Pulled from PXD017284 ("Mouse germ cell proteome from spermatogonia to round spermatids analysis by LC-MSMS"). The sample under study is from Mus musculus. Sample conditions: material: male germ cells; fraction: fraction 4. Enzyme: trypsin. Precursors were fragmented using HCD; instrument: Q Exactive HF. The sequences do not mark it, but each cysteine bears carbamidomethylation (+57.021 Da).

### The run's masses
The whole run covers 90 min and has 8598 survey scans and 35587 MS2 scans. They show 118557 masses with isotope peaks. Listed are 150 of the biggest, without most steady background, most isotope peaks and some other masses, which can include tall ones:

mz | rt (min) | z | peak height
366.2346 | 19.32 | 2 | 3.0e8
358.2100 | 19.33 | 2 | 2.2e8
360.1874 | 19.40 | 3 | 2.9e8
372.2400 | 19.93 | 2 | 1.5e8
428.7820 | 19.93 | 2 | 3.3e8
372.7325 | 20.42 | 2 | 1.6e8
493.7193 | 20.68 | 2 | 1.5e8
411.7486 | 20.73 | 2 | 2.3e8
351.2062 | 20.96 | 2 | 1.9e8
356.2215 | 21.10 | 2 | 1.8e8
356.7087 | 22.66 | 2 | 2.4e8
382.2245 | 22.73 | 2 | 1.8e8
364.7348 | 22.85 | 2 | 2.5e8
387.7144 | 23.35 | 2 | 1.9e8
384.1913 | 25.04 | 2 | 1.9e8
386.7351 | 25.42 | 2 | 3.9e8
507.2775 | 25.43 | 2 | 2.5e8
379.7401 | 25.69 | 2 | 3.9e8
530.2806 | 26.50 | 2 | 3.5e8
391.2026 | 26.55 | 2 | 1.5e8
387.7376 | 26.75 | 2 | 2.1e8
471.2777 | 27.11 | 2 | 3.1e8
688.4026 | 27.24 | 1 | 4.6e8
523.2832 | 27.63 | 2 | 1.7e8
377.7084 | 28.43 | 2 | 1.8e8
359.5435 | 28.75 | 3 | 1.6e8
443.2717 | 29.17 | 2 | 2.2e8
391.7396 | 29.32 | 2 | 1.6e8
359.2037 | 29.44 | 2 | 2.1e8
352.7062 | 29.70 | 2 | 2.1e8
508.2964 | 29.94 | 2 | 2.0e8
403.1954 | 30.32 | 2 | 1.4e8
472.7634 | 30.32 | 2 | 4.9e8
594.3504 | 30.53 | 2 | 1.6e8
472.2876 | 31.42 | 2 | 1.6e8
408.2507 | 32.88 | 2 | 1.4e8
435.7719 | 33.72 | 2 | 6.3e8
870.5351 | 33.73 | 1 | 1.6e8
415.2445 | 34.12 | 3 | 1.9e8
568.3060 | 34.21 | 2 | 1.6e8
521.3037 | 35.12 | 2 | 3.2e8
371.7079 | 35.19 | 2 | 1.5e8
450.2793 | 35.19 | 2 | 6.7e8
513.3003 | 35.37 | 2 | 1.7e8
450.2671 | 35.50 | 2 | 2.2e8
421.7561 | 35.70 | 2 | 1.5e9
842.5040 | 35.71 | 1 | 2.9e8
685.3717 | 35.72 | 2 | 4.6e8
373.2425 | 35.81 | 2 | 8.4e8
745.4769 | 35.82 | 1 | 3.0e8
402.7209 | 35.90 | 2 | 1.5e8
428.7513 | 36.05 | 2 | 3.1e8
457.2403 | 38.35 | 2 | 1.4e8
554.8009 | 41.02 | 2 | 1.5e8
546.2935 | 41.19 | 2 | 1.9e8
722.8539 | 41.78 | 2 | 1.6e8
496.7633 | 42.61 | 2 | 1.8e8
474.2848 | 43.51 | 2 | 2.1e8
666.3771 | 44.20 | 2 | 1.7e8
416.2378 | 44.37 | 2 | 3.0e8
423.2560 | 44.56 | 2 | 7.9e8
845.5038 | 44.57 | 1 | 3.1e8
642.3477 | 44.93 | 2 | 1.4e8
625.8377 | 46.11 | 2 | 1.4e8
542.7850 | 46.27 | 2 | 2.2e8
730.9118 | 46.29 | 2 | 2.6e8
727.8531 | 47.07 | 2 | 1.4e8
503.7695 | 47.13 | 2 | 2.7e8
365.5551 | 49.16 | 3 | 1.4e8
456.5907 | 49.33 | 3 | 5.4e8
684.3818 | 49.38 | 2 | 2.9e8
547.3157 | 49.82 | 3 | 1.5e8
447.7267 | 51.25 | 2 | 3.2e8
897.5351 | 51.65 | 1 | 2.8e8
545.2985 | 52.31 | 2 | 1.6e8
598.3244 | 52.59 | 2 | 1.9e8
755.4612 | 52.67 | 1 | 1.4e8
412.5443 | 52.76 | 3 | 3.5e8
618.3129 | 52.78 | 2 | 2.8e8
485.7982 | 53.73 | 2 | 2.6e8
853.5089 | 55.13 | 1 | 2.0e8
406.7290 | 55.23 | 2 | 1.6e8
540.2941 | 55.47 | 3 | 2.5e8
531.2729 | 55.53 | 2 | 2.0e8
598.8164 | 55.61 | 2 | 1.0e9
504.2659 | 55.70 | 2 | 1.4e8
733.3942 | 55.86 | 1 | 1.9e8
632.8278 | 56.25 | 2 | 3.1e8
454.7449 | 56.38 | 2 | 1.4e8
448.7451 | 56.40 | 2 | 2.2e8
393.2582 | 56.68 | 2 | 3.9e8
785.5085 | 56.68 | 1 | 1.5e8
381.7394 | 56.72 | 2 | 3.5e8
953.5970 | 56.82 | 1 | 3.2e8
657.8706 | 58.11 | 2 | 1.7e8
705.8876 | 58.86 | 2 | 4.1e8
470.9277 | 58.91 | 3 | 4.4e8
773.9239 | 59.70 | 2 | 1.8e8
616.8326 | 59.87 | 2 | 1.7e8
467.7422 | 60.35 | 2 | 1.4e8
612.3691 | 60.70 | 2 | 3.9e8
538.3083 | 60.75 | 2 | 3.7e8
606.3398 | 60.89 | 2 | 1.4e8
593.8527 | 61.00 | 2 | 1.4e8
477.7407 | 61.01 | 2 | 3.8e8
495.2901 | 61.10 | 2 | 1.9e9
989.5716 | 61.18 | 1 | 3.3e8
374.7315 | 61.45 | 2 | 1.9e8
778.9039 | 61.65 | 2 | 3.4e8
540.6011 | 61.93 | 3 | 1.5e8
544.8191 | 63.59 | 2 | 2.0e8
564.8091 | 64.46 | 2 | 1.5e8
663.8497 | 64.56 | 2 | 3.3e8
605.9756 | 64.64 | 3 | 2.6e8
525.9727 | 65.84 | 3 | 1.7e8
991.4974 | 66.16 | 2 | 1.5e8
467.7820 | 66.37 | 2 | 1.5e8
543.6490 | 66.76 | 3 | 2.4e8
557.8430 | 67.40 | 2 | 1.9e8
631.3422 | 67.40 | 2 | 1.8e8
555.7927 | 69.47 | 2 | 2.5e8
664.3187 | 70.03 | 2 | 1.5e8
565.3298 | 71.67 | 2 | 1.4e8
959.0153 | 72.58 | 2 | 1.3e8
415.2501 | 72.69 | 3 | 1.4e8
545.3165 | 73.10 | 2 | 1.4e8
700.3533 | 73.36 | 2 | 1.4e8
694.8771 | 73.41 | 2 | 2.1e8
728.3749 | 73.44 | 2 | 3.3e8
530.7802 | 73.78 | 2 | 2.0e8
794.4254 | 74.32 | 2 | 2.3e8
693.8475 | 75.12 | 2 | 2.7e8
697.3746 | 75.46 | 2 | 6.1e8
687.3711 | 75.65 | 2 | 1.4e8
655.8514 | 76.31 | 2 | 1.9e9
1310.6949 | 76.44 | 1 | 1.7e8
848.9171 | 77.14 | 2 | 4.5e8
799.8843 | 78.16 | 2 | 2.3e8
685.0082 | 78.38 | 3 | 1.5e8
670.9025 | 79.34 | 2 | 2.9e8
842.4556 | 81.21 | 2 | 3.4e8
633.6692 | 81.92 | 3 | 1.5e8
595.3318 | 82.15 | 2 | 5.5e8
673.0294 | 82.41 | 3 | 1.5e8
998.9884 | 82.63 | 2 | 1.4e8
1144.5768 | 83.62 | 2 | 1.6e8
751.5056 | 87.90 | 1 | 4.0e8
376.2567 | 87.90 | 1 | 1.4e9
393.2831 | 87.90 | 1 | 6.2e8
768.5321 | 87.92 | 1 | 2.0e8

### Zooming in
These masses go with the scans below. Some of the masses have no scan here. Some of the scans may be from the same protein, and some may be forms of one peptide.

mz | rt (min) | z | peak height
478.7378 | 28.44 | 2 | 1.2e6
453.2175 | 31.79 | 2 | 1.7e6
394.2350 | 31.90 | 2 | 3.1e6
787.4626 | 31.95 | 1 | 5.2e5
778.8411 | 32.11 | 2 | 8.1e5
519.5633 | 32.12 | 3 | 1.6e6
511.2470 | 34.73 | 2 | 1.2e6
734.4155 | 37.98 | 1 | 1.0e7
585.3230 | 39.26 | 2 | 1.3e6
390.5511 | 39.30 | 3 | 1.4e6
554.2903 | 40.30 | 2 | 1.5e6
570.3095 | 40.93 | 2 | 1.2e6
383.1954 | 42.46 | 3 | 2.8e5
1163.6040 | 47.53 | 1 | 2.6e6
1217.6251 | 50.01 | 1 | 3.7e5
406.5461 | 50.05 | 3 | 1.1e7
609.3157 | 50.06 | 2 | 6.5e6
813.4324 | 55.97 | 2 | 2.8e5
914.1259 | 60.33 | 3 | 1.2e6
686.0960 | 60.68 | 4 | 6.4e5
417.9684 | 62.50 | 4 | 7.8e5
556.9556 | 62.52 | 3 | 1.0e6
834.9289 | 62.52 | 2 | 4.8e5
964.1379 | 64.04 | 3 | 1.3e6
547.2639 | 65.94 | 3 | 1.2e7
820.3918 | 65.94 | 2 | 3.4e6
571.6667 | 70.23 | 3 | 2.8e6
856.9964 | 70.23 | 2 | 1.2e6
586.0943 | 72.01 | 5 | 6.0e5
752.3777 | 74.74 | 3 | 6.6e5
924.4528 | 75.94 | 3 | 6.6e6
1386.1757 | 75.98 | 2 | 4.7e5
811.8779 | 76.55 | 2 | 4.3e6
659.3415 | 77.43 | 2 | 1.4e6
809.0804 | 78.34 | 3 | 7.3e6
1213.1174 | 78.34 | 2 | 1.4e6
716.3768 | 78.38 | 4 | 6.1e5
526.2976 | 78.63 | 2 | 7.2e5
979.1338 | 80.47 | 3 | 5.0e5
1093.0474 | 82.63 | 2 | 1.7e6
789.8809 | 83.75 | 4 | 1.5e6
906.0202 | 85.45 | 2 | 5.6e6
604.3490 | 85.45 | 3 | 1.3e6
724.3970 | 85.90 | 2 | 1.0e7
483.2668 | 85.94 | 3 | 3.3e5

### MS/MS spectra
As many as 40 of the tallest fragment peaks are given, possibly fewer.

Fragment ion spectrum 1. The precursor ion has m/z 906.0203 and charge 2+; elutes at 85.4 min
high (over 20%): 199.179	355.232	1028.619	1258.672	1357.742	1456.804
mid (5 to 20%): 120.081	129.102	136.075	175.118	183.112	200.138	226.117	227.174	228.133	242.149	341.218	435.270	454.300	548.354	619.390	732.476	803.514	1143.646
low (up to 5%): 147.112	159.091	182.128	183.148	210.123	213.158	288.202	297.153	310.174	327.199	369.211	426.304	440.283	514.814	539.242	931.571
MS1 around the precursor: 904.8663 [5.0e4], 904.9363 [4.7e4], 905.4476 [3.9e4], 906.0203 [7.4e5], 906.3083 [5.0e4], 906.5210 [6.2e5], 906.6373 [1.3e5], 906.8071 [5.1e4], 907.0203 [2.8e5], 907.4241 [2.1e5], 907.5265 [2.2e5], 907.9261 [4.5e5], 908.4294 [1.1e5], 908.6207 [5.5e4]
Candidates:
#1 LLQVVDDPQALAIFLR	99%
Protein: Glutamate-rich WD repeat-containing protein 1 (Grwd1, Q810D6)
Explained peaks: 120.08 -> imm. F, 175.12 -> y1, 199.18 -> a2, 200.14 -> internal-QV-28, 226.12 -> internal-PQ, 227.17 -> b2, 228.13 -> internal-QV, 242.15 -> internal-LQ, 288.20 -> y2, 297.15 -> internal-PQA, 327.20 -> internal-QVV, 341.22 -> internal-LQV, 355.23 -> b3, 426.30 -> a4, 435.27 -> y3, 440.28 -> internal-LQVV, 454.30 -> b4, 514.81 -> y9^2, 548.35 -> y4, 619.39 -> y5, 732.48 -> y6, 803.51 -> y7, 931.57 -> y8, 1028.62 -> y9, 1143.65 -> y10, 1258.67 -> y11, 1357.74 -> y12, 1456.80 -> y13

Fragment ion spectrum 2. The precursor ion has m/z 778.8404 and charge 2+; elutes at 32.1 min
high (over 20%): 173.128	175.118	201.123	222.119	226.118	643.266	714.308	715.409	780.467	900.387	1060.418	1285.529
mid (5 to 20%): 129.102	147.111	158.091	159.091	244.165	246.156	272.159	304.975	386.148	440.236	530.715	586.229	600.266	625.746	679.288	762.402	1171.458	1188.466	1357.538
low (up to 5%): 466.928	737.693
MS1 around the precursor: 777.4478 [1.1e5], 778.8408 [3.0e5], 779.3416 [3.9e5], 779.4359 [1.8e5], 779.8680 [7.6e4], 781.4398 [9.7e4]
Candidates:
#1 SIAPQCWNCGHAR	99%
Protein: Iron-sulfur cluster co-chaperone protein HscB (Hscb, Q8K3A0)
Explained peaks: 158.09 -> y1-17, 159.09 -> imm. W, 173.13 -> a2, 175.12 -> y1, 201.12 -> b2, 226.12 -> internal-PQ, 244.17 -> a3, 246.16 -> y2, 272.16 -> b3, 386.15 -> internal-PQC, 440.24 -> y4, 530.72 -> y8^2, 586.23 -> y9-17^2, 600.27 -> y5, 643.27 -> y10^2, 714.31 -> y6, 900.39 -> y7, 1060.42 -> y8, 1171.46 -> y9-17, 1188.47 -> y9, 1285.53 -> y10

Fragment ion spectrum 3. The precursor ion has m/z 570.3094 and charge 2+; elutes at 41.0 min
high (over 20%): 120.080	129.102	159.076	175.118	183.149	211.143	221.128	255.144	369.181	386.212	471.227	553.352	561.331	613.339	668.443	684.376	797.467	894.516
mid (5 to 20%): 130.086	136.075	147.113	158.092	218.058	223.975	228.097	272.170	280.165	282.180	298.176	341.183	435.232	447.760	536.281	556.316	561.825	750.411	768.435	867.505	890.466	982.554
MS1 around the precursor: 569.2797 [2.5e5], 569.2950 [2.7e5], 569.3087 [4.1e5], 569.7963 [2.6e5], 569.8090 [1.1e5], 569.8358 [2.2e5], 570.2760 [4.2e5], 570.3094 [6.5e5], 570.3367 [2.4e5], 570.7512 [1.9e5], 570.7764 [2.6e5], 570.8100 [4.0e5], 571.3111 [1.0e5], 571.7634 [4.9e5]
Candidates:
#1 TGSPLAGGIPGGR	99%
Protein: Centrosomal protein of 78 kDa (Cep78, Q6IRU7)
Explained peaks: 158.09 -> y1-17, 159.08 -> b2, 175.12 -> y1, 183.15 -> internal-PL-28, 211.14 -> internal-PL, 228.10 -> b3-18, 280.17 -> internal-SPL-18, 282.18 -> internal-PLA, 298.18 -> internal-SPL, 386.21 -> y4, 447.76 -> y10^2, 556.32 -> y6, 613.34 -> y7, 684.38 -> y8, 797.47 -> y9, 890.47 -> b11-18, 894.52 -> y10

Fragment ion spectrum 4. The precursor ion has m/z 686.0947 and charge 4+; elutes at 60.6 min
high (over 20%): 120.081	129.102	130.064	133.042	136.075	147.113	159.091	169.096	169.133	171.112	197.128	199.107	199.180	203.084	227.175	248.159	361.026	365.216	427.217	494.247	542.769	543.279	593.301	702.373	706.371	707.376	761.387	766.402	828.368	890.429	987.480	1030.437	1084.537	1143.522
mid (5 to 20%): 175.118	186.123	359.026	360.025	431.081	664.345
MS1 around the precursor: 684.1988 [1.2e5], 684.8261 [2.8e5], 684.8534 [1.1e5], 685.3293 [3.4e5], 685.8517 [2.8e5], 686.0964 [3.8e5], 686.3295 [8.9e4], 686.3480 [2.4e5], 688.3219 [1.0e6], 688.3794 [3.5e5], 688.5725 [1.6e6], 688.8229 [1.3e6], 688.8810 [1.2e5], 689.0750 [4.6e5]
Candidates:
#1 VPPLQSSGPACPTPAPVPPPEAPSSFR selected as M+1	90%
Protein: Proline-, glutamic acid- and leucine-rich protein 1 (Pelp1, Q9DBD5)
Explained peaks: 120.08 -> imm. F, 133.04 -> imm. C(cam), 169.13 -> a2, 175.12 -> y1, 197.13 -> b2, 365.22 -> internal-PAPV, 494.25 -> y9^2, 542.77 -> y10^2, 593.30 -> y5, 664.35 -> y6, 766.40 -> b8, 890.43 -> y8, 987.48 -> y9, 1084.54 -> y10

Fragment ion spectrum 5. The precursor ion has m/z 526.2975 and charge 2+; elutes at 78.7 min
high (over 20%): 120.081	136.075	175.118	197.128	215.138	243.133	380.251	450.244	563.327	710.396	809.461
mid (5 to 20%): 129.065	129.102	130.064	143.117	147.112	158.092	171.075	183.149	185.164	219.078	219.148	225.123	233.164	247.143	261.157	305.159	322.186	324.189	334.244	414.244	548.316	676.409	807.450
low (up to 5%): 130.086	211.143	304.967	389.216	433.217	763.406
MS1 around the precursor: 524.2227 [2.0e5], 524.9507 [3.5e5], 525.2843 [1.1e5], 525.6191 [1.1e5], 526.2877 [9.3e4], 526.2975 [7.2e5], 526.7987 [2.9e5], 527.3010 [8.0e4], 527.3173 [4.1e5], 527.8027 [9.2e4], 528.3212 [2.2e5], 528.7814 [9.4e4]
Candidates:
#1 ELVFLQFR	99%
Protein: Proton-activated chloride channel (Pacc1, Q9D771)
Explained peaks: 120.08 -> imm. F, 158.09 -> y1-17, 175.12 -> y1, 215.14 -> a2, 219.15 -> internal-VF-28, 225.12 -> b2-18, 233.16 -> internal-FL-28, 243.13 -> b2, 247.14 -> internal-VF, 261.16 -> internal-FL, 305.16 -> y2-17, 322.19 -> y2, 324.19 -> b3-18, 389.22 -> internal-FLQ, 433.22 -> y3-17, 450.24 -> y3, 563.33 -> y4, 710.40 -> y5, 809.46 -> y6

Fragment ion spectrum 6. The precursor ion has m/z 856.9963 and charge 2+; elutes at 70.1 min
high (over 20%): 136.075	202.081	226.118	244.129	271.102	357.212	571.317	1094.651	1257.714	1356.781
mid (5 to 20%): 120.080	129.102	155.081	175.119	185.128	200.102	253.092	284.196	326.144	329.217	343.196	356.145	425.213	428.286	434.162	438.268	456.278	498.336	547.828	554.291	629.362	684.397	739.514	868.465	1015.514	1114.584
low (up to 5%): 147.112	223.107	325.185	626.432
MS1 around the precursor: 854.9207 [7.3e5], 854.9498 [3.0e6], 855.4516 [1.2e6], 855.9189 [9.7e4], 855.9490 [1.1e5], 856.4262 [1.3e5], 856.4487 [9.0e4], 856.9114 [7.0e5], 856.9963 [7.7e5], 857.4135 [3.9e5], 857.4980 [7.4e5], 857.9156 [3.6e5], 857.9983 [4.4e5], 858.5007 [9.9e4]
Candidates:
#1 ATALVYPEELKPILR	99%
Protein: Telomere-associated protein RIF1 (Rif1, Q6PR54)
Explained peaks: 136.08 -> imm. Y, 155.08 -> b2-18, 175.12 -> y1, 185.13 -> internal-AL, 226.12 -> b3-18, 244.13 -> b3, 284.20 -> internal-ALV, 329.22 -> a4, 356.15 -> internal-PEE, 357.21 -> b4, 428.29 -> a5, 438.27 -> b5-18, 456.28 -> b5, 498.34 -> y4, 547.83 -> y9^2, 626.43 -> y5, 629.36 -> y10^2, 739.51 -> y6, 1094.65 -> y9, 1257.71 -> y10, 1356.78 -> y11

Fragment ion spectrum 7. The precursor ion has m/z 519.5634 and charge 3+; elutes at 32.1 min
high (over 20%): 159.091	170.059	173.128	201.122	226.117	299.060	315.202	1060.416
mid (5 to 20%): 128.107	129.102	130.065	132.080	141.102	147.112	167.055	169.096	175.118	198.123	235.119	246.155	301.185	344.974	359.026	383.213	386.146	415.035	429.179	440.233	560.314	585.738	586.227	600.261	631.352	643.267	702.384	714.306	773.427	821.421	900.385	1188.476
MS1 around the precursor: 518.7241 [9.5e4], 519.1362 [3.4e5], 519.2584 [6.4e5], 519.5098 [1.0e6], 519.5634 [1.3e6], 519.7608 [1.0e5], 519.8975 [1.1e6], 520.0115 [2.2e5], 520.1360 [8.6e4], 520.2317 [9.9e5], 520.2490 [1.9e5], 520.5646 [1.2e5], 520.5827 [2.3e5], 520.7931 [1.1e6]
The same neutral mass as scan 2, at another charge and at about the same time. The peaks in common include that scan's y2, y4, y5, y6, y7, y8, y9 and y10^2.
Candidates:
#1 SIAPQCWNCGHAR	99%
Protein: Iron-sulfur cluster co-chaperone protein HscB (Hscb, Q8K3A0)
Explained peaks: 141.10 -> internal-AP-28, 159.09 -> imm. W, 169.10 -> internal-AP, 173.13 -> a2, 175.12 -> y1, 198.12 -> internal-PQ-28, 201.12 -> b2, 226.12 -> internal-PQ, 246.16 -> y2, 383.21 -> y3, 386.15 -> internal-PQC, 429.18 -> y10^3, 440.23 -> y4, 586.23 -> y9-17^2, 600.26 -> y5, 643.27 -> y10^2, 714.31 -> y6, 900.39 -> y7, 1060.42 -> y8, 1188.48 -> y9

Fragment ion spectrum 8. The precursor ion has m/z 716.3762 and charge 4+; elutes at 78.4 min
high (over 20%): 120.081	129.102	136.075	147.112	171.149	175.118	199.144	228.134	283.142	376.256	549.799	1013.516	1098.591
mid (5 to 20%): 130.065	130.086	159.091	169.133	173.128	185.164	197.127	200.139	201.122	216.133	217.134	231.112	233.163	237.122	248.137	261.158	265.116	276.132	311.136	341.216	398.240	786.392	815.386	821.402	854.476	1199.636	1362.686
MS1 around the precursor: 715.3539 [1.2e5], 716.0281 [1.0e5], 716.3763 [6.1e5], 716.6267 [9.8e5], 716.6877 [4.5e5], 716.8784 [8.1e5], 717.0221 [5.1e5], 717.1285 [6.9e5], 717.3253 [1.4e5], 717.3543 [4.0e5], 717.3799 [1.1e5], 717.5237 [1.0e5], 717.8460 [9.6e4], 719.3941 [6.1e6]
Candidates:
#1 VVTQDKDINIVQFYTPFGEHLGTLK	90%
Protein: WD repeat-containing protein 35 (Wdr35, Q8BND3)
Explained peaks: 120.08 -> imm. F, 129.10 -> y1-18, 130.09 -> y1-17, 136.08 -> imm. Y, 147.11 -> y1, 171.15 -> a2, 199.14 -> b2, 200.14 -> internal-IN-28, 201.12 -> y4-17^2, 228.13 -> internal-IN, 237.12 -> internal-YT-28, 248.14 -> internal-QF-28, 265.12 -> internal-YT, 276.13 -> internal-QF, 283.14 -> internal-FY-28, 311.14 -> internal-FY, 341.22 -> internal-INI, 549.80 -> y10^2, 786.39 -> b7, 854.48 -> y8, 1013.52 -> b9, 1098.59 -> y10, 1199.64 -> y11, 1362.69 -> y12

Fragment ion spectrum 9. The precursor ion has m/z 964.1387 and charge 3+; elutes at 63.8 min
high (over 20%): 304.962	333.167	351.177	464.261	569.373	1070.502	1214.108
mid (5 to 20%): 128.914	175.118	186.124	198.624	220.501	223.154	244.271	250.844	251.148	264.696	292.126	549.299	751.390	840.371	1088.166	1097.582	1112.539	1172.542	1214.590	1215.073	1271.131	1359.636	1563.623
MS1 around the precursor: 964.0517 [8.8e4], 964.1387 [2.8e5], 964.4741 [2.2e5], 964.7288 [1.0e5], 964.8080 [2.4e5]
Candidates:
#1 NVHLWTPTEGGSWNVDQRPFVGHTR	60%
Protein: Glutamate-rich WD repeat-containing protein 1 (Grwd1, Q810D6), if the peptide is right
Explained peaks: 175.12 -> y1, 186.12 -> a2, 223.15 -> internal-HL-28, 251.15 -> internal-HL, 333.17 -> b3-18, 351.18 -> b3, 464.26 -> b4, 549.30 -> y9^2, 751.39 -> b6, 1070.50 -> y19^2, 1097.58 -> y9, 1112.54 -> y20-17^2

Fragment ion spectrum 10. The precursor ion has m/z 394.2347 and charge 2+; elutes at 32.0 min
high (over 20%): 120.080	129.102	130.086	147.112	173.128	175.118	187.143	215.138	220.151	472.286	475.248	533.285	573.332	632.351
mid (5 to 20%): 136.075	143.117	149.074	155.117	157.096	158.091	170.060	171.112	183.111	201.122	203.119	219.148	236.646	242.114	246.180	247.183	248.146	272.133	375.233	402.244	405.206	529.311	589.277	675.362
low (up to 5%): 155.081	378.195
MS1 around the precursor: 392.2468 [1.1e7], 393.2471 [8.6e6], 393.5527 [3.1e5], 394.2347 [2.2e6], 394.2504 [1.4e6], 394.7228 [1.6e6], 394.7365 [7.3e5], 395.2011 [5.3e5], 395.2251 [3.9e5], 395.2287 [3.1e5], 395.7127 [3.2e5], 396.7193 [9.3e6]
Candidates:
#1 TLTPSLR	98%
Protein: Zinc finger CCCH domain-containing protein 13 (Zc3h13, E9Q784)
Explained peaks: 158.09 -> y1-17, 175.12 -> y1, 187.14 -> a2, 215.14 -> b2, 236.65 -> y4^2, 375.23 -> y3, 472.29 -> y4, 573.33 -> y5

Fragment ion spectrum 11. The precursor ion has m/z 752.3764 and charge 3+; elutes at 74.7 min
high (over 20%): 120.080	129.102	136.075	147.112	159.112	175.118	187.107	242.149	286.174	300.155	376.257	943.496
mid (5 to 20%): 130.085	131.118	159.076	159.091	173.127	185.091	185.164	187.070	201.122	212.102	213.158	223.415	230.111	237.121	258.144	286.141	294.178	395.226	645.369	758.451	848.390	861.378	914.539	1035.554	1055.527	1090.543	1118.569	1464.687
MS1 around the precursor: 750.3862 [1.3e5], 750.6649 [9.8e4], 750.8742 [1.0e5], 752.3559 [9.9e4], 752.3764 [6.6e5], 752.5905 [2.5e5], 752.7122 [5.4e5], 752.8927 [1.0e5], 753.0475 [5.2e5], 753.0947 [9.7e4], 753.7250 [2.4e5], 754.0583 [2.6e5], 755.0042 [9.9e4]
Candidates:
#1 SVVLQTYGEDQNYLHLTFK	99%
Protein: Ubiquitin carboxyl-terminal hydrolase 26 (Usp26, Q99MX1)
Explained peaks: 120.08 -> imm. F, 129.10 -> y1-18, 130.09 -> y1-17, 136.08 -> imm. Y, 147.11 -> y1, 159.08 -> internal-GE-28, 159.11 -> a2, 185.16 -> internal-VL-28, 187.07 -> internal-GE, 187.11 -> b2, 212.10 -> internal-QT-18, 213.16 -> internal-VL, 230.11 -> internal-QT, 242.15 -> internal-LQ, 286.17 -> b3, 294.18 -> y2, 395.23 -> y3, 645.37 -> y5, 758.45 -> y6, 1035.55 -> y8

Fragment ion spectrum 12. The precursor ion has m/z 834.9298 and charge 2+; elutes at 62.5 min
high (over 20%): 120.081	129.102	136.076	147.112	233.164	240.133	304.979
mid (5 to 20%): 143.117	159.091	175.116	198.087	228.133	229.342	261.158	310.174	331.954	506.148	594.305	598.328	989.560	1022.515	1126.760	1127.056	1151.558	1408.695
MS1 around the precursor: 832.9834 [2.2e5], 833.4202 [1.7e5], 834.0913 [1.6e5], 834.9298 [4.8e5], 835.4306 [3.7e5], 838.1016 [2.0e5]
Candidates:
#1 FIEKEDLLSHFYK	99%
Protein: Acyl-CoA:lysophosphatidylglycerol acyltransferase 1 (Lpgat1, Q91YX5)
Explained peaks: 120.08 -> imm. F, 129.10 -> y1-18, 136.08 -> imm. Y, 147.11 -> y1, 233.16 -> a2, 261.16 -> b2, 310.17 -> y2, 594.31 -> y4, 1022.52 -> y8, 1151.56 -> y9, 1408.70 -> y11

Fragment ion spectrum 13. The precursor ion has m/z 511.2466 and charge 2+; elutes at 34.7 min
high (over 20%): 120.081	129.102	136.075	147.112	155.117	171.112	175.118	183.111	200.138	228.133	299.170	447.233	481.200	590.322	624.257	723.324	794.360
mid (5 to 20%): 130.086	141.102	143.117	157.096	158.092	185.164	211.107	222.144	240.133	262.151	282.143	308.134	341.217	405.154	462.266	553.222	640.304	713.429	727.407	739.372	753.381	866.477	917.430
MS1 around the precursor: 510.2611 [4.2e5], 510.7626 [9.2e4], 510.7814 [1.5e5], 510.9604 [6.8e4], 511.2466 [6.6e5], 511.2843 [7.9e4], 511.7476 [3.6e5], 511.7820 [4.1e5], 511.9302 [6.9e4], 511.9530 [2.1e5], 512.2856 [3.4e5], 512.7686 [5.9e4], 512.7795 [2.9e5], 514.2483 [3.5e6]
Candidates:
#1 NLAVAMCSR	99%
Protein: Proteasome assembly chaperone 4 (Psmg4, P0C7N9)
Explained peaks: 143.12 -> internal-AV-28, 158.09 -> y1-17, 171.11 -> internal-AV, 175.12 -> y1, 200.14 -> a2, 211.11 -> b2-17, 228.13 -> b2, 262.15 -> y2, 282.14 -> b3-17, 299.17 -> b3, 405.15 -> y3-17, 553.22 -> y4, 624.26 -> y5, 723.32 -> y6, 794.36 -> y7

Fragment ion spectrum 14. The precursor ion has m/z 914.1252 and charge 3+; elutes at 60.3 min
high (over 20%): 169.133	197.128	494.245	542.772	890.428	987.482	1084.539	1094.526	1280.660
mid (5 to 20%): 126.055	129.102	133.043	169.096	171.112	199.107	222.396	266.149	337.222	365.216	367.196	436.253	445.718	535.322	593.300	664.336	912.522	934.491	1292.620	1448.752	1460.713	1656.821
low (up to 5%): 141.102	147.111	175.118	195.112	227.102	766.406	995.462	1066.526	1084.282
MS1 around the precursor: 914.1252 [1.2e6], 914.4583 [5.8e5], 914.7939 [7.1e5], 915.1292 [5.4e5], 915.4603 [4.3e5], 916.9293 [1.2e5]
Candidates:
#1 VPPLQSSGPACPTPAPVPPPEAPSSFR	99%
Protein: Proline-, glutamic acid- and leucine-rich protein 1 (Pelp1, Q9DBD5)
Explained peaks: 133.04 -> imm. C(cam), 141.10 -> internal-PA-28, 169.10 -> internal-PA, 169.13 -> a2, 171.11 -> internal-PT-28, 175.12 -> y1, 195.11 -> internal-PP, 197.13 -> b2, 199.11 -> internal-PT, 227.10 -> internal-PE, 266.15 -> internal-PAP, 365.22 -> internal-PAPV, 367.20 -> internal-PTPA, 436.25 -> internal-PPLQ, 445.72 -> y8^2, 494.25 -> y9^2, 535.32 -> b5, 542.77 -> y10^2, 593.30 -> y5, 664.34 -> y6, 766.41 -> b8, 890.43 -> y8, 934.49 -> b10, 987.48 -> y9, 1066.53 -> y10-18, 1084.54 -> y10, 1094.53 -> b11, 1280.66 -> y12, 1292.62 -> b13, 1448.75 -> y14, 1460.71 -> b15, 1656.82 -> b17

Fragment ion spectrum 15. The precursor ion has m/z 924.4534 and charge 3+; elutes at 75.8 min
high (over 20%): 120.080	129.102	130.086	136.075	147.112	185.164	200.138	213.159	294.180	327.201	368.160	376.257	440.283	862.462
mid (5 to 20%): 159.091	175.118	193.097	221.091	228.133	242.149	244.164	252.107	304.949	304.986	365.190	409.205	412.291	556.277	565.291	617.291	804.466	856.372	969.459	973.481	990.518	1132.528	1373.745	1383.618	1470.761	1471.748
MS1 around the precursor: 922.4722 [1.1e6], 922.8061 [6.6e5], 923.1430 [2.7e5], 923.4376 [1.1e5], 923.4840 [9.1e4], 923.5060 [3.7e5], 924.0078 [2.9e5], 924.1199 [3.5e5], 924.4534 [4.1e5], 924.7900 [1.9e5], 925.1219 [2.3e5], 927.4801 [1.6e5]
Candidates:
#1 LVNIINHIGNSPN[Deamidated]GGHYINDAFDFK selected as M+1	70%
#2 LVNIINHIGN[Deamidated]SPNGGHYINDAFDFK selected as M+1	15%
Protein: Ubiquitin carboxyl-terminal hydrolase 26 (Usp26, Q99MX1)
Explained peaks for the first candidate: 120.08 -> imm. F, 129.10 -> y1-18, 130.09 -> y1-17, 136.08 -> imm. Y, 147.11 -> y1, 185.16 -> a2, 200.14 -> internal-NI-28, 213.16 -> b2, 228.13 -> internal-NI, 252.11 -> internal-NH, 294.18 -> y2, 327.20 -> b3, 365.19 -> internal-INH, 409.21 -> y3, 412.29 -> a4, 440.28 -> b4, 556.28 -> y4, 804.47 -> b7, 856.37 -> y7, 969.46 -> y8, 1132.53 -> y9, 1383.62 -> y12

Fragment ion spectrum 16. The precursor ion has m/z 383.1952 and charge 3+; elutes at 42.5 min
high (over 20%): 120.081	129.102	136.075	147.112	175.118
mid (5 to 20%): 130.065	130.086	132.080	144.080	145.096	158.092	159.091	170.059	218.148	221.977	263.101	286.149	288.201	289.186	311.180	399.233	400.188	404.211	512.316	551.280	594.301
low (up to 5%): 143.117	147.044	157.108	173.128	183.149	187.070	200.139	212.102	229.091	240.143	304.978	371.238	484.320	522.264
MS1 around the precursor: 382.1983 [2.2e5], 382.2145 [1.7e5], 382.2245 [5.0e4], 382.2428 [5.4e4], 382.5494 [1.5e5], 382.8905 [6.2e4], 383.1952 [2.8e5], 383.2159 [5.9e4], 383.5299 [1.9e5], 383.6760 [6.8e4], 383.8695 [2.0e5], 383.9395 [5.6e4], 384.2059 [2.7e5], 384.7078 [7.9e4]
Candidates:
#1 KASYFFDAAK	99%
Protein: WD repeat-containing protein 35 (Wdr35, Q8BND3)
Explained peaks: 120.08 -> imm. F, 129.10 -> y1-18, 130.09 -> y1-17, 136.08 -> imm. Y, 145.10 -> y3^2, 147.11 -> y1, 187.07 -> internal-DA, 200.14 -> b2, 218.15 -> y2, 263.10 -> internal-FD, 289.19 -> y3, 404.21 -> y4, 551.28 -> y5

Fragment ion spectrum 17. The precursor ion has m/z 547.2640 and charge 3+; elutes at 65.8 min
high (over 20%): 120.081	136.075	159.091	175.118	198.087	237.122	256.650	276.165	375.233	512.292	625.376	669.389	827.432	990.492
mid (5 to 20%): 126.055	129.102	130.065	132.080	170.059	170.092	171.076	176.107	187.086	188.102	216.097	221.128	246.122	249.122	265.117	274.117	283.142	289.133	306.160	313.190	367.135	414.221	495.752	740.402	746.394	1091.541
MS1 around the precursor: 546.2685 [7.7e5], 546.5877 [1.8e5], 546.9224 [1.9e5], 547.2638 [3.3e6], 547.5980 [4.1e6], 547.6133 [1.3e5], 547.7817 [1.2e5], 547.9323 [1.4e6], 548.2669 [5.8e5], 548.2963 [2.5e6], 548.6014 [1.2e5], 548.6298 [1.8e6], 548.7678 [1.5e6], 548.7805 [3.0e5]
Candidates:
#1 QSWFTYSDLHVTR	99%
Protein: Ubiquitin carboxyl-terminal hydrolase 26 (Usp26, Q99MX1)
Explained peaks: 120.08 -> imm. F, 136.08 -> imm. Y, 159.09 -> imm. W, 175.12 -> y1, 188.10 -> a2, 198.09 -> b2-18, 216.10 -> b2, 221.13 -> internal-FT-28, 237.12 -> internal-TY-28, 246.12 -> internal-SW-28, 249.12 -> internal-FT, 256.65 -> y4^2, 265.12 -> internal-TY, 274.12 -> internal-SW, 276.17 -> y2, 313.19 -> y5^2, 375.23 -> y3, 414.22 -> y7^2, 495.75 -> y8^2, 512.29 -> y4, 625.38 -> y5, 740.40 -> y6, 827.43 -> y7, 990.49 -> y8, 1091.54 -> y9

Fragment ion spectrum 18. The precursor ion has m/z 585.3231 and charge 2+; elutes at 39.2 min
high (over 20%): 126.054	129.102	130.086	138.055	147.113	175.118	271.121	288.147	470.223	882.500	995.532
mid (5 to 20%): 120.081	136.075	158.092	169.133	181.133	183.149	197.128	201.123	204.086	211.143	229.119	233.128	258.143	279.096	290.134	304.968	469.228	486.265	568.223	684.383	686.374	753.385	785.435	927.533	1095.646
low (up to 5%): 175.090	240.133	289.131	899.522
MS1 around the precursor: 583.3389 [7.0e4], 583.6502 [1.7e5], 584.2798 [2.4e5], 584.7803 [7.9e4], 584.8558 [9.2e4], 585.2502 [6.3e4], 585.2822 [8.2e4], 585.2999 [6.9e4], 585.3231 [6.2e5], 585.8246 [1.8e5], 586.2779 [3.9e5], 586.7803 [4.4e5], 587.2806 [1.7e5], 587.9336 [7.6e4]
Candidates:
#1 MRPVSLPVDR	90%
Protein: Rho GTPase-activating protein 29 (Arhgap29, Q8CGF1)
Explained peaks: 158.09 -> y1-17, 169.13 -> internal-PV-28, 175.12 -> y1, 183.15 -> internal-LP-28, 197.13 -> internal-PV, 201.12 -> internal-SL, 211.14 -> internal-LP, 271.12 -> b2-17, 288.15 -> b2, 486.27 -> y4, 684.38 -> b6, 686.37 -> y6, 882.50 -> y8, 995.53 -> b9

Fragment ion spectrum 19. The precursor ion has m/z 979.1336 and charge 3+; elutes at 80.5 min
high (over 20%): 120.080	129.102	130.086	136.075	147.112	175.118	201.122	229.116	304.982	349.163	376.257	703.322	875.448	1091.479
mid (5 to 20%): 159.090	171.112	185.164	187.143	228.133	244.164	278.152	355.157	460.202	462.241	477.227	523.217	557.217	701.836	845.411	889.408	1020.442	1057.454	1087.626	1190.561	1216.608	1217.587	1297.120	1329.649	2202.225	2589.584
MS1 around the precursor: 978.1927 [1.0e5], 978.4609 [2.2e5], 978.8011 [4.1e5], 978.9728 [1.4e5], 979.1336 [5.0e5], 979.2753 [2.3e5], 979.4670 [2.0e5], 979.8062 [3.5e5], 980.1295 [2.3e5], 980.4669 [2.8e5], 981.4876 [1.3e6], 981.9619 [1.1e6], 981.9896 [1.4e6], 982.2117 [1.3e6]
Candidates:
#1 DLIPNHLSYYIYNHVAMWPEQSDK selected as M+2	90%
Protein: Leucine--tRNA ligase, cytoplasmic (Lars1, Q8BMJ2)
Explained peaks: 129.10 -> y1-18, 130.09 -> y1-17, 136.08 -> imm. Y, 147.11 -> y1, 159.09 -> imm. W, 171.11 -> internal-VA, 201.12 -> a2, 229.12 -> b2, 349.16 -> internal-PNH, 355.16 -> internal-PEQ, 460.20 -> y4-17, 462.24 -> internal-IPNH, 477.23 -> y4, 557.22 -> internal-PEQSD, 703.32 -> y6, 889.41 -> y7, 1020.44 -> y8, 1057.45 -> y17-17^2, 1091.48 -> y9, 1190.56 -> y10, 1216.61 -> b10

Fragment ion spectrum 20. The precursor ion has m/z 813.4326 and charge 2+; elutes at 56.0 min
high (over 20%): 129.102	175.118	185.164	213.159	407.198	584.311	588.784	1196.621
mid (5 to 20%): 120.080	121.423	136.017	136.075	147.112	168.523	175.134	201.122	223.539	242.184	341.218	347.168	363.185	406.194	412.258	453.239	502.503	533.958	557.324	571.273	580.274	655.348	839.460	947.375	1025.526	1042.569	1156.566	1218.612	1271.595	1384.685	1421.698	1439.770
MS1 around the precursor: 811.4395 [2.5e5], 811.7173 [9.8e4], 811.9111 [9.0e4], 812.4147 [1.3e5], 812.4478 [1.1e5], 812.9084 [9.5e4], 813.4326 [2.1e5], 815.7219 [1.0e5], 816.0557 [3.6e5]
Candidates:
#1 LKLDMGEALAPPSQR	99%
Protein: Proline-, glutamic acid- and leucine-rich protein 1 (Pelp1, Q9DBD5)
Explained peaks: 175.12 -> y1, 242.18 -> b2, 584.31 -> y5, 655.35 -> y6, 839.46 -> y8, 1025.53 -> y10, 1042.57 -> b10, 1156.57 -> y11, 1271.60 -> y12, 1384.69 -> y13

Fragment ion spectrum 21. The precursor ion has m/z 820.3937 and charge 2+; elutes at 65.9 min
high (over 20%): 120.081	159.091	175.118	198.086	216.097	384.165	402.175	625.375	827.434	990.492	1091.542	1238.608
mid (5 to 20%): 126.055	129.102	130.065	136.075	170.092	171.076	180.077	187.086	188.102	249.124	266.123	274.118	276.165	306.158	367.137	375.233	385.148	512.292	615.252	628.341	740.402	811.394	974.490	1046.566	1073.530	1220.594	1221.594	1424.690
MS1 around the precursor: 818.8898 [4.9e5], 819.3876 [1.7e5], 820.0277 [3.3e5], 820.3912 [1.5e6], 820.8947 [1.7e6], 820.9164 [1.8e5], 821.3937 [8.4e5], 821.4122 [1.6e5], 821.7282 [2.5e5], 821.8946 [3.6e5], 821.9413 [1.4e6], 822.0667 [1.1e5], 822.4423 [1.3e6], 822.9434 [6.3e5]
The same neutral mass as scan 17, in a different charge state and at about the same time. Recurring here: that scan's y2, y3, y4, y5, y6, y7, y8 and y9.
Candidates:
#1 QSWFTYSDLHVTR	99%
Protein: Ubiquitin carboxyl-terminal hydrolase 26 (Usp26, Q99MX1)
Explained peaks: 120.08 -> imm. F, 136.08 -> imm. Y, 159.09 -> imm. W, 175.12 -> y1, 188.10 -> a2, 198.09 -> b2-18, 216.10 -> b2, 249.12 -> internal-FT, 274.12 -> internal-SW, 276.17 -> y2, 375.23 -> y3, 384.17 -> b3-18, 385.15 -> b3-17, 402.18 -> b3, 512.29 -> y4, 625.38 -> y5, 740.40 -> y6, 811.39 -> precursor-18^2, 827.43 -> y7, 990.49 -> y8, 1073.53 -> y9-18, 1091.54 -> y9, 1220.59 -> y10-18, 1221.59 -> y10-17, 1238.61 -> y10, 1424.69 -> y11

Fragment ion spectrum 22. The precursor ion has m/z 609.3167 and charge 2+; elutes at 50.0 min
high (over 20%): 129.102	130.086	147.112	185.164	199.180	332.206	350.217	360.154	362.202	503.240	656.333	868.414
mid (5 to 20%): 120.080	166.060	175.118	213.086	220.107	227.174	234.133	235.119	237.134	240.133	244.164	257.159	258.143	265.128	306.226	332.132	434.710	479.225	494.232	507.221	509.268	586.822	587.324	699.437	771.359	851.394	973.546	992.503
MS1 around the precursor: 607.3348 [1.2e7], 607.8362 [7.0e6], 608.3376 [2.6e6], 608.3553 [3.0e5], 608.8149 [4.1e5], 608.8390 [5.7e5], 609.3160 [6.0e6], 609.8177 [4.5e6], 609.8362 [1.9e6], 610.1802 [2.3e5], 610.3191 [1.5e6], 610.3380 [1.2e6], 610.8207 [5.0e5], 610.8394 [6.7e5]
Candidates:
#1 LVHPDFFSQK	99%
Protein: Iron-sulfur cluster co-chaperone protein HscB (Hscb, Q8K3A0)
Explained peaks: 120.08 -> imm. F, 129.10 -> y1-18, 130.09 -> y1-17, 147.11 -> y1, 185.16 -> a2, 213.09 -> internal-PD, 235.12 -> internal-HP, 237.13 -> internal-VH, 257.16 -> y2-18, 258.14 -> y2-17, 332.21 -> b3-18, 350.22 -> b3, 360.15 -> internal-PDF, 362.20 -> y3, 434.71 -> y7^2, 494.23 -> y8-18^2, 503.24 -> y8^2, 507.22 -> internal-PDFF, 509.27 -> y4, 656.33 -> y5, 771.36 -> y6, 851.39 -> y7-17, 868.41 -> y7

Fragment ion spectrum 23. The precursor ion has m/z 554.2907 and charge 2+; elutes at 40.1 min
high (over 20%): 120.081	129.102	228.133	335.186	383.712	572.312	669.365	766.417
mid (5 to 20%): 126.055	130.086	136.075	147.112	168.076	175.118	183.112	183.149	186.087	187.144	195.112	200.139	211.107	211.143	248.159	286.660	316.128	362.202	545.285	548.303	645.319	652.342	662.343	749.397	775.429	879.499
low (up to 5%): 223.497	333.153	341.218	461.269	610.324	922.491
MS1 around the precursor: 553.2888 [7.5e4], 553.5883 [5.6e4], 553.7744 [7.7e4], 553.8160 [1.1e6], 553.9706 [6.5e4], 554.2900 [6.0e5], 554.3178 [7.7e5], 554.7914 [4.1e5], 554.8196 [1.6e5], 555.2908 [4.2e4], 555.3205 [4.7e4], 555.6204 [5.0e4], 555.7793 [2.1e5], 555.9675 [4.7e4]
Candidates:
#1 QGFLNSVNTK	99%
Protein: HAUS augmin-like complex subunit 3 (Haus3, Q8QZX2)
Explained peaks: 120.08 -> imm. F, 129.10 -> y1-18, 130.09 -> y1-17, 147.11 -> y1, 168.08 -> b2-18, 186.09 -> b2, 248.16 -> y2, 316.13 -> b3-17, 333.15 -> b3, 362.20 -> y3, 461.27 -> y4, 545.29 -> precursor-18^2, 548.30 -> y5, 645.32 -> y6-17, 662.34 -> y6, 775.43 -> y7, 922.49 -> y8
Probable second peptide in the scan: INIPPPSVNR [z=2] - 175.12 -> y1, 228.13 -> b2, 341.22 -> b3, 572.31 -> y5, 669.37 -> y6, 766.42 -> y7, 879.50 -> y8

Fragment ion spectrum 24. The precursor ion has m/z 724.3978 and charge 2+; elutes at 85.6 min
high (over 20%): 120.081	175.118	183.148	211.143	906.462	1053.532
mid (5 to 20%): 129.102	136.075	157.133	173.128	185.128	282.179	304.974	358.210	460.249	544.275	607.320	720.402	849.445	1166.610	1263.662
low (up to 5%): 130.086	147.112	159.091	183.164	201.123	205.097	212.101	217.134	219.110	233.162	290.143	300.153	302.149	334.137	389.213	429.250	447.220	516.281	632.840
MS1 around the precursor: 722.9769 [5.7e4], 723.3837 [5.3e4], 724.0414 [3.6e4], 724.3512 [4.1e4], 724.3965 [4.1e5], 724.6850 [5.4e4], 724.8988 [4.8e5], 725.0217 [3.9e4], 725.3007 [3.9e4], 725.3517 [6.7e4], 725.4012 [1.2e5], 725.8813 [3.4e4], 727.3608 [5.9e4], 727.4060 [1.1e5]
Candidates:
#1 ALPIFGEIFAVDR	99%
Protein: Ubiquitin carboxyl-terminal hydrolase 26 (Usp26, Q99MX1)
Explained peaks: 120.08 -> imm. F, 157.13 -> a2, 175.12 -> y1, 183.15 -> internal-LP-28, 185.13 -> b2, 205.10 -> internal-FG, 211.14 -> internal-LP, 219.11 -> internal-FA, 282.18 -> b3, 290.14 -> y2, 300.15 -> internal-GEI, 334.14 -> internal-FGE, 358.21 -> internal-PIF, 389.21 -> y3, 447.22 -> internal-IFGE, 460.25 -> y4, 544.28 -> internal-PIFGE, 607.32 -> y5, 720.40 -> y6, 849.45 -> y7, 906.46 -> y8, 1053.53 -> y9, 1166.61 -> y10, 1263.66 -> y11

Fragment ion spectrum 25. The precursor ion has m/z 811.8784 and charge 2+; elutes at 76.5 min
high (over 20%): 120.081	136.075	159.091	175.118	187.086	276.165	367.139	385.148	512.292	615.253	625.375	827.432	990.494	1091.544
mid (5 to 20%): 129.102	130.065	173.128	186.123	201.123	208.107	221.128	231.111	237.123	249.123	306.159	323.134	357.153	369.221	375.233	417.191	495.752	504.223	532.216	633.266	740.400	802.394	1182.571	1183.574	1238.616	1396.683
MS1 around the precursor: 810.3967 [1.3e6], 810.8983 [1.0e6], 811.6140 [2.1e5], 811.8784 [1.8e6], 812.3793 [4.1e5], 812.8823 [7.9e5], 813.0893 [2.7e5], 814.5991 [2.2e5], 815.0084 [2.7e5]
Against scan 17, this peptide measures about 17.03 Da lighter. Shared peaks include scan 17's y3, y4, y5, y6, y7, y8, y8^2 and y9.
Candidates:
#1 [Gln->pyro-Glu]-QSWFTYSDLHVTR	99%
Protein: Ubiquitin carboxyl-terminal hydrolase 26 (Usp26, Q99MX1)
Explained peaks: 120.08 -> imm. F, 136.08 -> imm. Y, 159.09 -> imm. W, 173.13 -> internal-VT-28, 175.12 -> y1, 201.12 -> internal-VT, 221.13 -> internal-FT-28, 231.11 -> internal-FT-18, 249.12 -> internal-FT, 276.17 -> y2, 357.15 -> a3, 367.14 -> b3-18, 375.23 -> y3, 385.15 -> b3, 495.75 -> y8^2, 504.22 -> a4, 512.29 -> y4, 532.22 -> b4, 615.25 -> b5-18, 625.38 -> y5, 633.27 -> b5, 740.40 -> y6, 827.43 -> y7, 990.49 -> y8, 1091.54 -> y9, 1238.62 -> y10

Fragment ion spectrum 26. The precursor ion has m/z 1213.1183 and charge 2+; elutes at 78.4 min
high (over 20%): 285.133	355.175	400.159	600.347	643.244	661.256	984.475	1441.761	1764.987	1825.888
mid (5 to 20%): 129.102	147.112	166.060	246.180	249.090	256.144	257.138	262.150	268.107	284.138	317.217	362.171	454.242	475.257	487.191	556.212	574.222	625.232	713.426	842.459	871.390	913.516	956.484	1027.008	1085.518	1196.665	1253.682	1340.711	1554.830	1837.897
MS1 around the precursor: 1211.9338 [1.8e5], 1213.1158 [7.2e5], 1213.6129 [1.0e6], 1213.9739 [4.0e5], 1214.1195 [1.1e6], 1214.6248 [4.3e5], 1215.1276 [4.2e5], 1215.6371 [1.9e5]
Candidates:
#1 FHDSSSPLLTSGPSVAELPWAVK	99%
Protein: Epidermal growth factor receptor substrate 15 (Eps15, P42567)
Explained peaks: 129.10 -> y1-18, 147.11 -> y1, 246.18 -> y2, 256.14 -> internal-PW-28, 257.14 -> a2, 284.14 -> internal-PW, 285.13 -> b2, 317.22 -> y3, 355.18 -> internal-PWA, 400.16 -> b3, 454.24 -> internal-PWAV, 487.19 -> b4, 556.21 -> b5-18, 574.22 -> b5, 600.35 -> y5, 643.24 -> b6-18, 661.26 -> b6, 713.43 -> y6, 871.39 -> b8, 913.52 -> y8, 956.48 -> a9, 984.48 -> b9, 1085.52 -> b10, 1196.67 -> y11, 1253.68 -> y12, 1340.71 -> y13, 1441.76 -> y14, 1764.99 -> y17, 1825.89 -> b18

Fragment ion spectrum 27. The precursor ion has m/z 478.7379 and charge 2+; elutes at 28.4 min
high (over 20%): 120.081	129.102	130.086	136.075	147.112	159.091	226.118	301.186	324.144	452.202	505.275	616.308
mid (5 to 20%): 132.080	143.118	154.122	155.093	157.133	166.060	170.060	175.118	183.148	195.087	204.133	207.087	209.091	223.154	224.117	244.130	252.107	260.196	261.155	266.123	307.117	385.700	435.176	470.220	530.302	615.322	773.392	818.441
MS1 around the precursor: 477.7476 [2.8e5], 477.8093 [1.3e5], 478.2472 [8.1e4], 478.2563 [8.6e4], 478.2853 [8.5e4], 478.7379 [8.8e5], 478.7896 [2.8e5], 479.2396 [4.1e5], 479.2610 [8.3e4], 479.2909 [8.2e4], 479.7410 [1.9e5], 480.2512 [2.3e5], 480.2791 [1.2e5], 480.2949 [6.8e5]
Candidates:
#1 WHQPFNK	99%
Protein: Leukocyte elastase inhibitor (Serpinb9, O08797)
Explained peaks: 120.08 -> imm. F, 129.10 -> y1-18, 130.09 -> y1-17, 147.11 -> y1, 159.09 -> imm. W, 226.12 -> internal-QP, 244.13 -> y2-17, 261.16 -> y2, 266.12 -> b4-18^2, 324.14 -> b2, 385.70 -> y6^2, 435.18 -> b3-17, 452.20 -> b3, 505.28 -> y4, 616.31 -> y5-17

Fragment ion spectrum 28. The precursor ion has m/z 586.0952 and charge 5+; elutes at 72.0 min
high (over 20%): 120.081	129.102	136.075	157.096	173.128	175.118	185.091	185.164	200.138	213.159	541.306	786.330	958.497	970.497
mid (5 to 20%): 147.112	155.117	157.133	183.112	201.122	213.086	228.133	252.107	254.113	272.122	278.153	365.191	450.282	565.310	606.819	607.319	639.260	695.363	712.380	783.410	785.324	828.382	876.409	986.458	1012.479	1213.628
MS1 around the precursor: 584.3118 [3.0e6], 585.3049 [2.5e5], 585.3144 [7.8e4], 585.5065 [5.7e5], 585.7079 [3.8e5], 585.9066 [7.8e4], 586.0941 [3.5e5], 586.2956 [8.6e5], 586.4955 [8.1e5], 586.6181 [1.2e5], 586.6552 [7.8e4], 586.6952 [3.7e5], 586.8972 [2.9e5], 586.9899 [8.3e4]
Candidates:
#1 LVNIINHIGNSPN[Deamidated]GGHYINDAFDFKR	70%
Protein: Ubiquitin carboxyl-terminal hydrolase 26 (Usp26, Q99MX1), if the peptide is right
Explained peaks: 120.08 -> imm. F, 136.08 -> imm. Y, 175.12 -> y1, 185.16 -> a2, 213.16 -> b2, 252.11 -> internal-GGH, 365.19 -> internal-INH, 450.28 -> y3, 565.31 -> y4, 712.38 -> y5, 783.41 -> y6, 876.41 -> y15^2, 1012.48 -> y8

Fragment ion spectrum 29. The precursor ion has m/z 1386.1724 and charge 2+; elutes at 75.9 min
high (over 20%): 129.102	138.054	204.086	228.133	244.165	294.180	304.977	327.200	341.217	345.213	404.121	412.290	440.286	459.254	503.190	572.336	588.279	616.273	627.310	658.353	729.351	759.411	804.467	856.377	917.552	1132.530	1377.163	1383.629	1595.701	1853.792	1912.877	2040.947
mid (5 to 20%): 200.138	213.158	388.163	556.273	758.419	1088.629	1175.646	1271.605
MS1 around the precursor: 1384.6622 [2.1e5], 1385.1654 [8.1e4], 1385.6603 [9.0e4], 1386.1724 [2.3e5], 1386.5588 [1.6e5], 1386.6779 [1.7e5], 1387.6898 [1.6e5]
Candidates:
#1 LVNIINHIGNSPN[Deamidated]GGHYINDAFDFK selected as M+1	90%
Protein: Ubiquitin carboxyl-terminal hydrolase 26 (Usp26, Q99MX1)
Explained peaks: 129.10 -> y1-18, 200.14 -> internal-NI-28, 213.16 -> b2, 228.13 -> internal-NI, 294.18 -> y2, 327.20 -> b3, 341.22 -> internal-NII, 412.29 -> a4, 440.29 -> b4, 556.27 -> y4, 627.31 -> y5, 804.47 -> b7, 856.38 -> y7, 917.55 -> b8, 1132.53 -> y9, 1175.65 -> b11, 1377.16 -> precursor-17^2, 1383.63 -> y12, 1595.70 -> y14, 1853.79 -> y17

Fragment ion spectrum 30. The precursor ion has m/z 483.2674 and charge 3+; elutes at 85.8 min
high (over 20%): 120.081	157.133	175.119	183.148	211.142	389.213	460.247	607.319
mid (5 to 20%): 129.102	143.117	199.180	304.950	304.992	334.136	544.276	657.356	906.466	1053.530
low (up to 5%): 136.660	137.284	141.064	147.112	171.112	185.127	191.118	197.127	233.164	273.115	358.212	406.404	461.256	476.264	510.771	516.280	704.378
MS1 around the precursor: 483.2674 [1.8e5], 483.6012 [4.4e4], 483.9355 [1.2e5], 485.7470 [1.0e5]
The same neutral mass as scan 24, at another charge and at about the same time. Shared peaks include that scan's b2, y1, y3, y4, y5, y8 and y9.
Candidates:
#1 ALPIFGEIFAVDR	99%
Protein: Ubiquitin carboxyl-terminal hydrolase 26 (Usp26, Q99MX1)
Explained peaks: 120.08 -> imm. F, 143.12 -> internal-AV-28, 157.13 -> a2, 171.11 -> internal-AV, 175.12 -> y1, 183.15 -> internal-LP-28, 185.13 -> b2, 211.14 -> internal-LP, 273.12 -> y2-17, 334.14 -> internal-FGE, 358.21 -> internal-PIF, 389.21 -> y3, 460.25 -> y4, 544.28 -> internal-PIFGE, 607.32 -> y5, 657.36 -> internal-PIFGEI, 906.47 -> y8, 1053.53 -> y9

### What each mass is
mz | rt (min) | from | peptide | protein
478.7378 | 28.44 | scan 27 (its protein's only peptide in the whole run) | WHQPFNK | Serpinb9 (rests on one peptide)
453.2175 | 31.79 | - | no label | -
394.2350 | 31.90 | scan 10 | TLTPSLR | Zc3h13
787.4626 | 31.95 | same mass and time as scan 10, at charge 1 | TLTPSLR | Zc3h13
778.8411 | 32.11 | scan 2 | SIAPQCWNCGHAR | Hscb
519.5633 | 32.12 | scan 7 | SIAPQCWNCGHAR | Hscb
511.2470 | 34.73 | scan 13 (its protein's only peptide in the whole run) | NLAVAMCSR | Psmg4 (rests on one peptide)
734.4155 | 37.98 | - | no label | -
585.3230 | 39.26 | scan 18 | MRPVSLPVDR | Arhgap29
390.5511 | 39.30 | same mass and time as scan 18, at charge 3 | MRPVSLPVDR | Arhgap29
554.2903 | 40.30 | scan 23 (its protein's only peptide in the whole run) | QGFLNSVNTK | Haus3 (rests on one peptide)
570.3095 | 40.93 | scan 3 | TGSPLAGGIPGGR | Cep78
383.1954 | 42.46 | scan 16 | KASYFFDAAK | Wdr35
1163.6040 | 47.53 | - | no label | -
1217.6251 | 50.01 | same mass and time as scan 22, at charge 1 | LVHPDFFSQK | Hscb
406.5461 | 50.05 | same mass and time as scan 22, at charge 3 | LVHPDFFSQK | Hscb
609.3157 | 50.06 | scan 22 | LVHPDFFSQK | Hscb
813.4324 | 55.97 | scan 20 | LKLDMGEALAPPSQR | Pelp1
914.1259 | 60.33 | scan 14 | VPPLQSSGPACPTPAPVPPPEAPSSFR | Pelp1
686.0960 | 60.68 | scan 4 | VPPLQSSGPACPTPAPVPPPEAPSSFR selected as M+1 | Pelp1
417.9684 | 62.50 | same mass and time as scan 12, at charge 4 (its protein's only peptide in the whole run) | FIEKEDLLSHFYK | Lpgat1 (rests on one peptide)
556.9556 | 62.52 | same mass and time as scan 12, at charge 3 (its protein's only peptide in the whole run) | FIEKEDLLSHFYK | Lpgat1 (rests on one peptide)
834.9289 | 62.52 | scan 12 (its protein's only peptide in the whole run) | FIEKEDLLSHFYK | Lpgat1 (rests on one peptide)
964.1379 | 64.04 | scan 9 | NVHLWTPTEGGSWNVDQRPFVGHTR (uncertain) | Grwd1, if the peptide is right
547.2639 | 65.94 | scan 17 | QSWFTYSDLHVTR | Usp26
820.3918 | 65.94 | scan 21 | QSWFTYSDLHVTR | Usp26
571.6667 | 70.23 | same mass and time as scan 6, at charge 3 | ATALVYPEELKPILR | Rif1
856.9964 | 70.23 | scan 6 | ATALVYPEELKPILR | Rif1
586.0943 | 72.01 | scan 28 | LVNIINHIGNSPN[Deamidated]GGHYINDAFDFKR (uncertain) | Usp26, if the peptide is right
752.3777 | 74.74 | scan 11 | SVVLQTYGEDQNYLHLTFK | Usp26
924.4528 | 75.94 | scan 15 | LVNIINHIGNSPN[Deamidated]GGHYINDAFDFK selected as M+1 (uncertain) | Usp26
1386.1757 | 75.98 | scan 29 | LVNIINHIGNSPN[Deamidated]GGHYINDAFDFK selected as M+1 | Usp26
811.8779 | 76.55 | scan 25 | [Gln->pyro-Glu]-QSWFTYSDLHVTR | Usp26
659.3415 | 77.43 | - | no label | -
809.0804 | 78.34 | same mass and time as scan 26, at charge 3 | FHDSSSPLLTSGPSVAELPWAVK | Eps15
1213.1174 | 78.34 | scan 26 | FHDSSSPLLTSGPSVAELPWAVK | Eps15
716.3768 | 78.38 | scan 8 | VVTQDKDINIVQFYTPFGEHLGTLK | Wdr35
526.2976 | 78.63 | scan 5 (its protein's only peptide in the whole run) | ELVFLQFR | Pacc1 (rests on one peptide)
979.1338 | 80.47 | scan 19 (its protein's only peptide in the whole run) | DLIPNHLSYYIYNHVAMWPEQSDK selected as M+2 | Lars1 (rests on one peptide)
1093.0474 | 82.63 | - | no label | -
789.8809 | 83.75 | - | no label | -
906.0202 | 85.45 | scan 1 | LLQVVDDPQALAIFLR | Grwd1
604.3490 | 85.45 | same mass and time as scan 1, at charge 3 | LLQVVDDPQALAIFLR | Grwd1
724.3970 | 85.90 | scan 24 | ALPIFGEIFAVDR | Usp26
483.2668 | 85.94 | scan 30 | ALPIFGEIFAVDR | Usp26

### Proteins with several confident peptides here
- Scans 2, 7 and 22: 2 peptides of Iron-sulfur cluster co-chaperone protein HscB (Hscb, Q8K3A0). These scans cover residues 35-47 and 99-108 of its 234 residues.
- Scans 4, 14 and 20: 2 peptides of Proline-, glutamic acid- and leucine-rich protein 1 (Pelp1, Q9DBD5). These scans cover residues 498-512 and 636-662 of its 1123 residues.
- Scans 8 and 16: 2 peptides of WD repeat-containing protein 35 (Wdr35, Q8BND3). These scans cover residues 276-300 and 939-948 of its 1181 residues.
- Scans 11, 15, 17, 21, 24, 25, 29 and 30: 4 peptides of Ubiquitin carboxyl-terminal hydrolase 26 (Usp26, Q99MX1). These scans cover residues 58-76, 358-370, 756-780 and 782-794 of its 835 residues. Scan 28 may belong here too.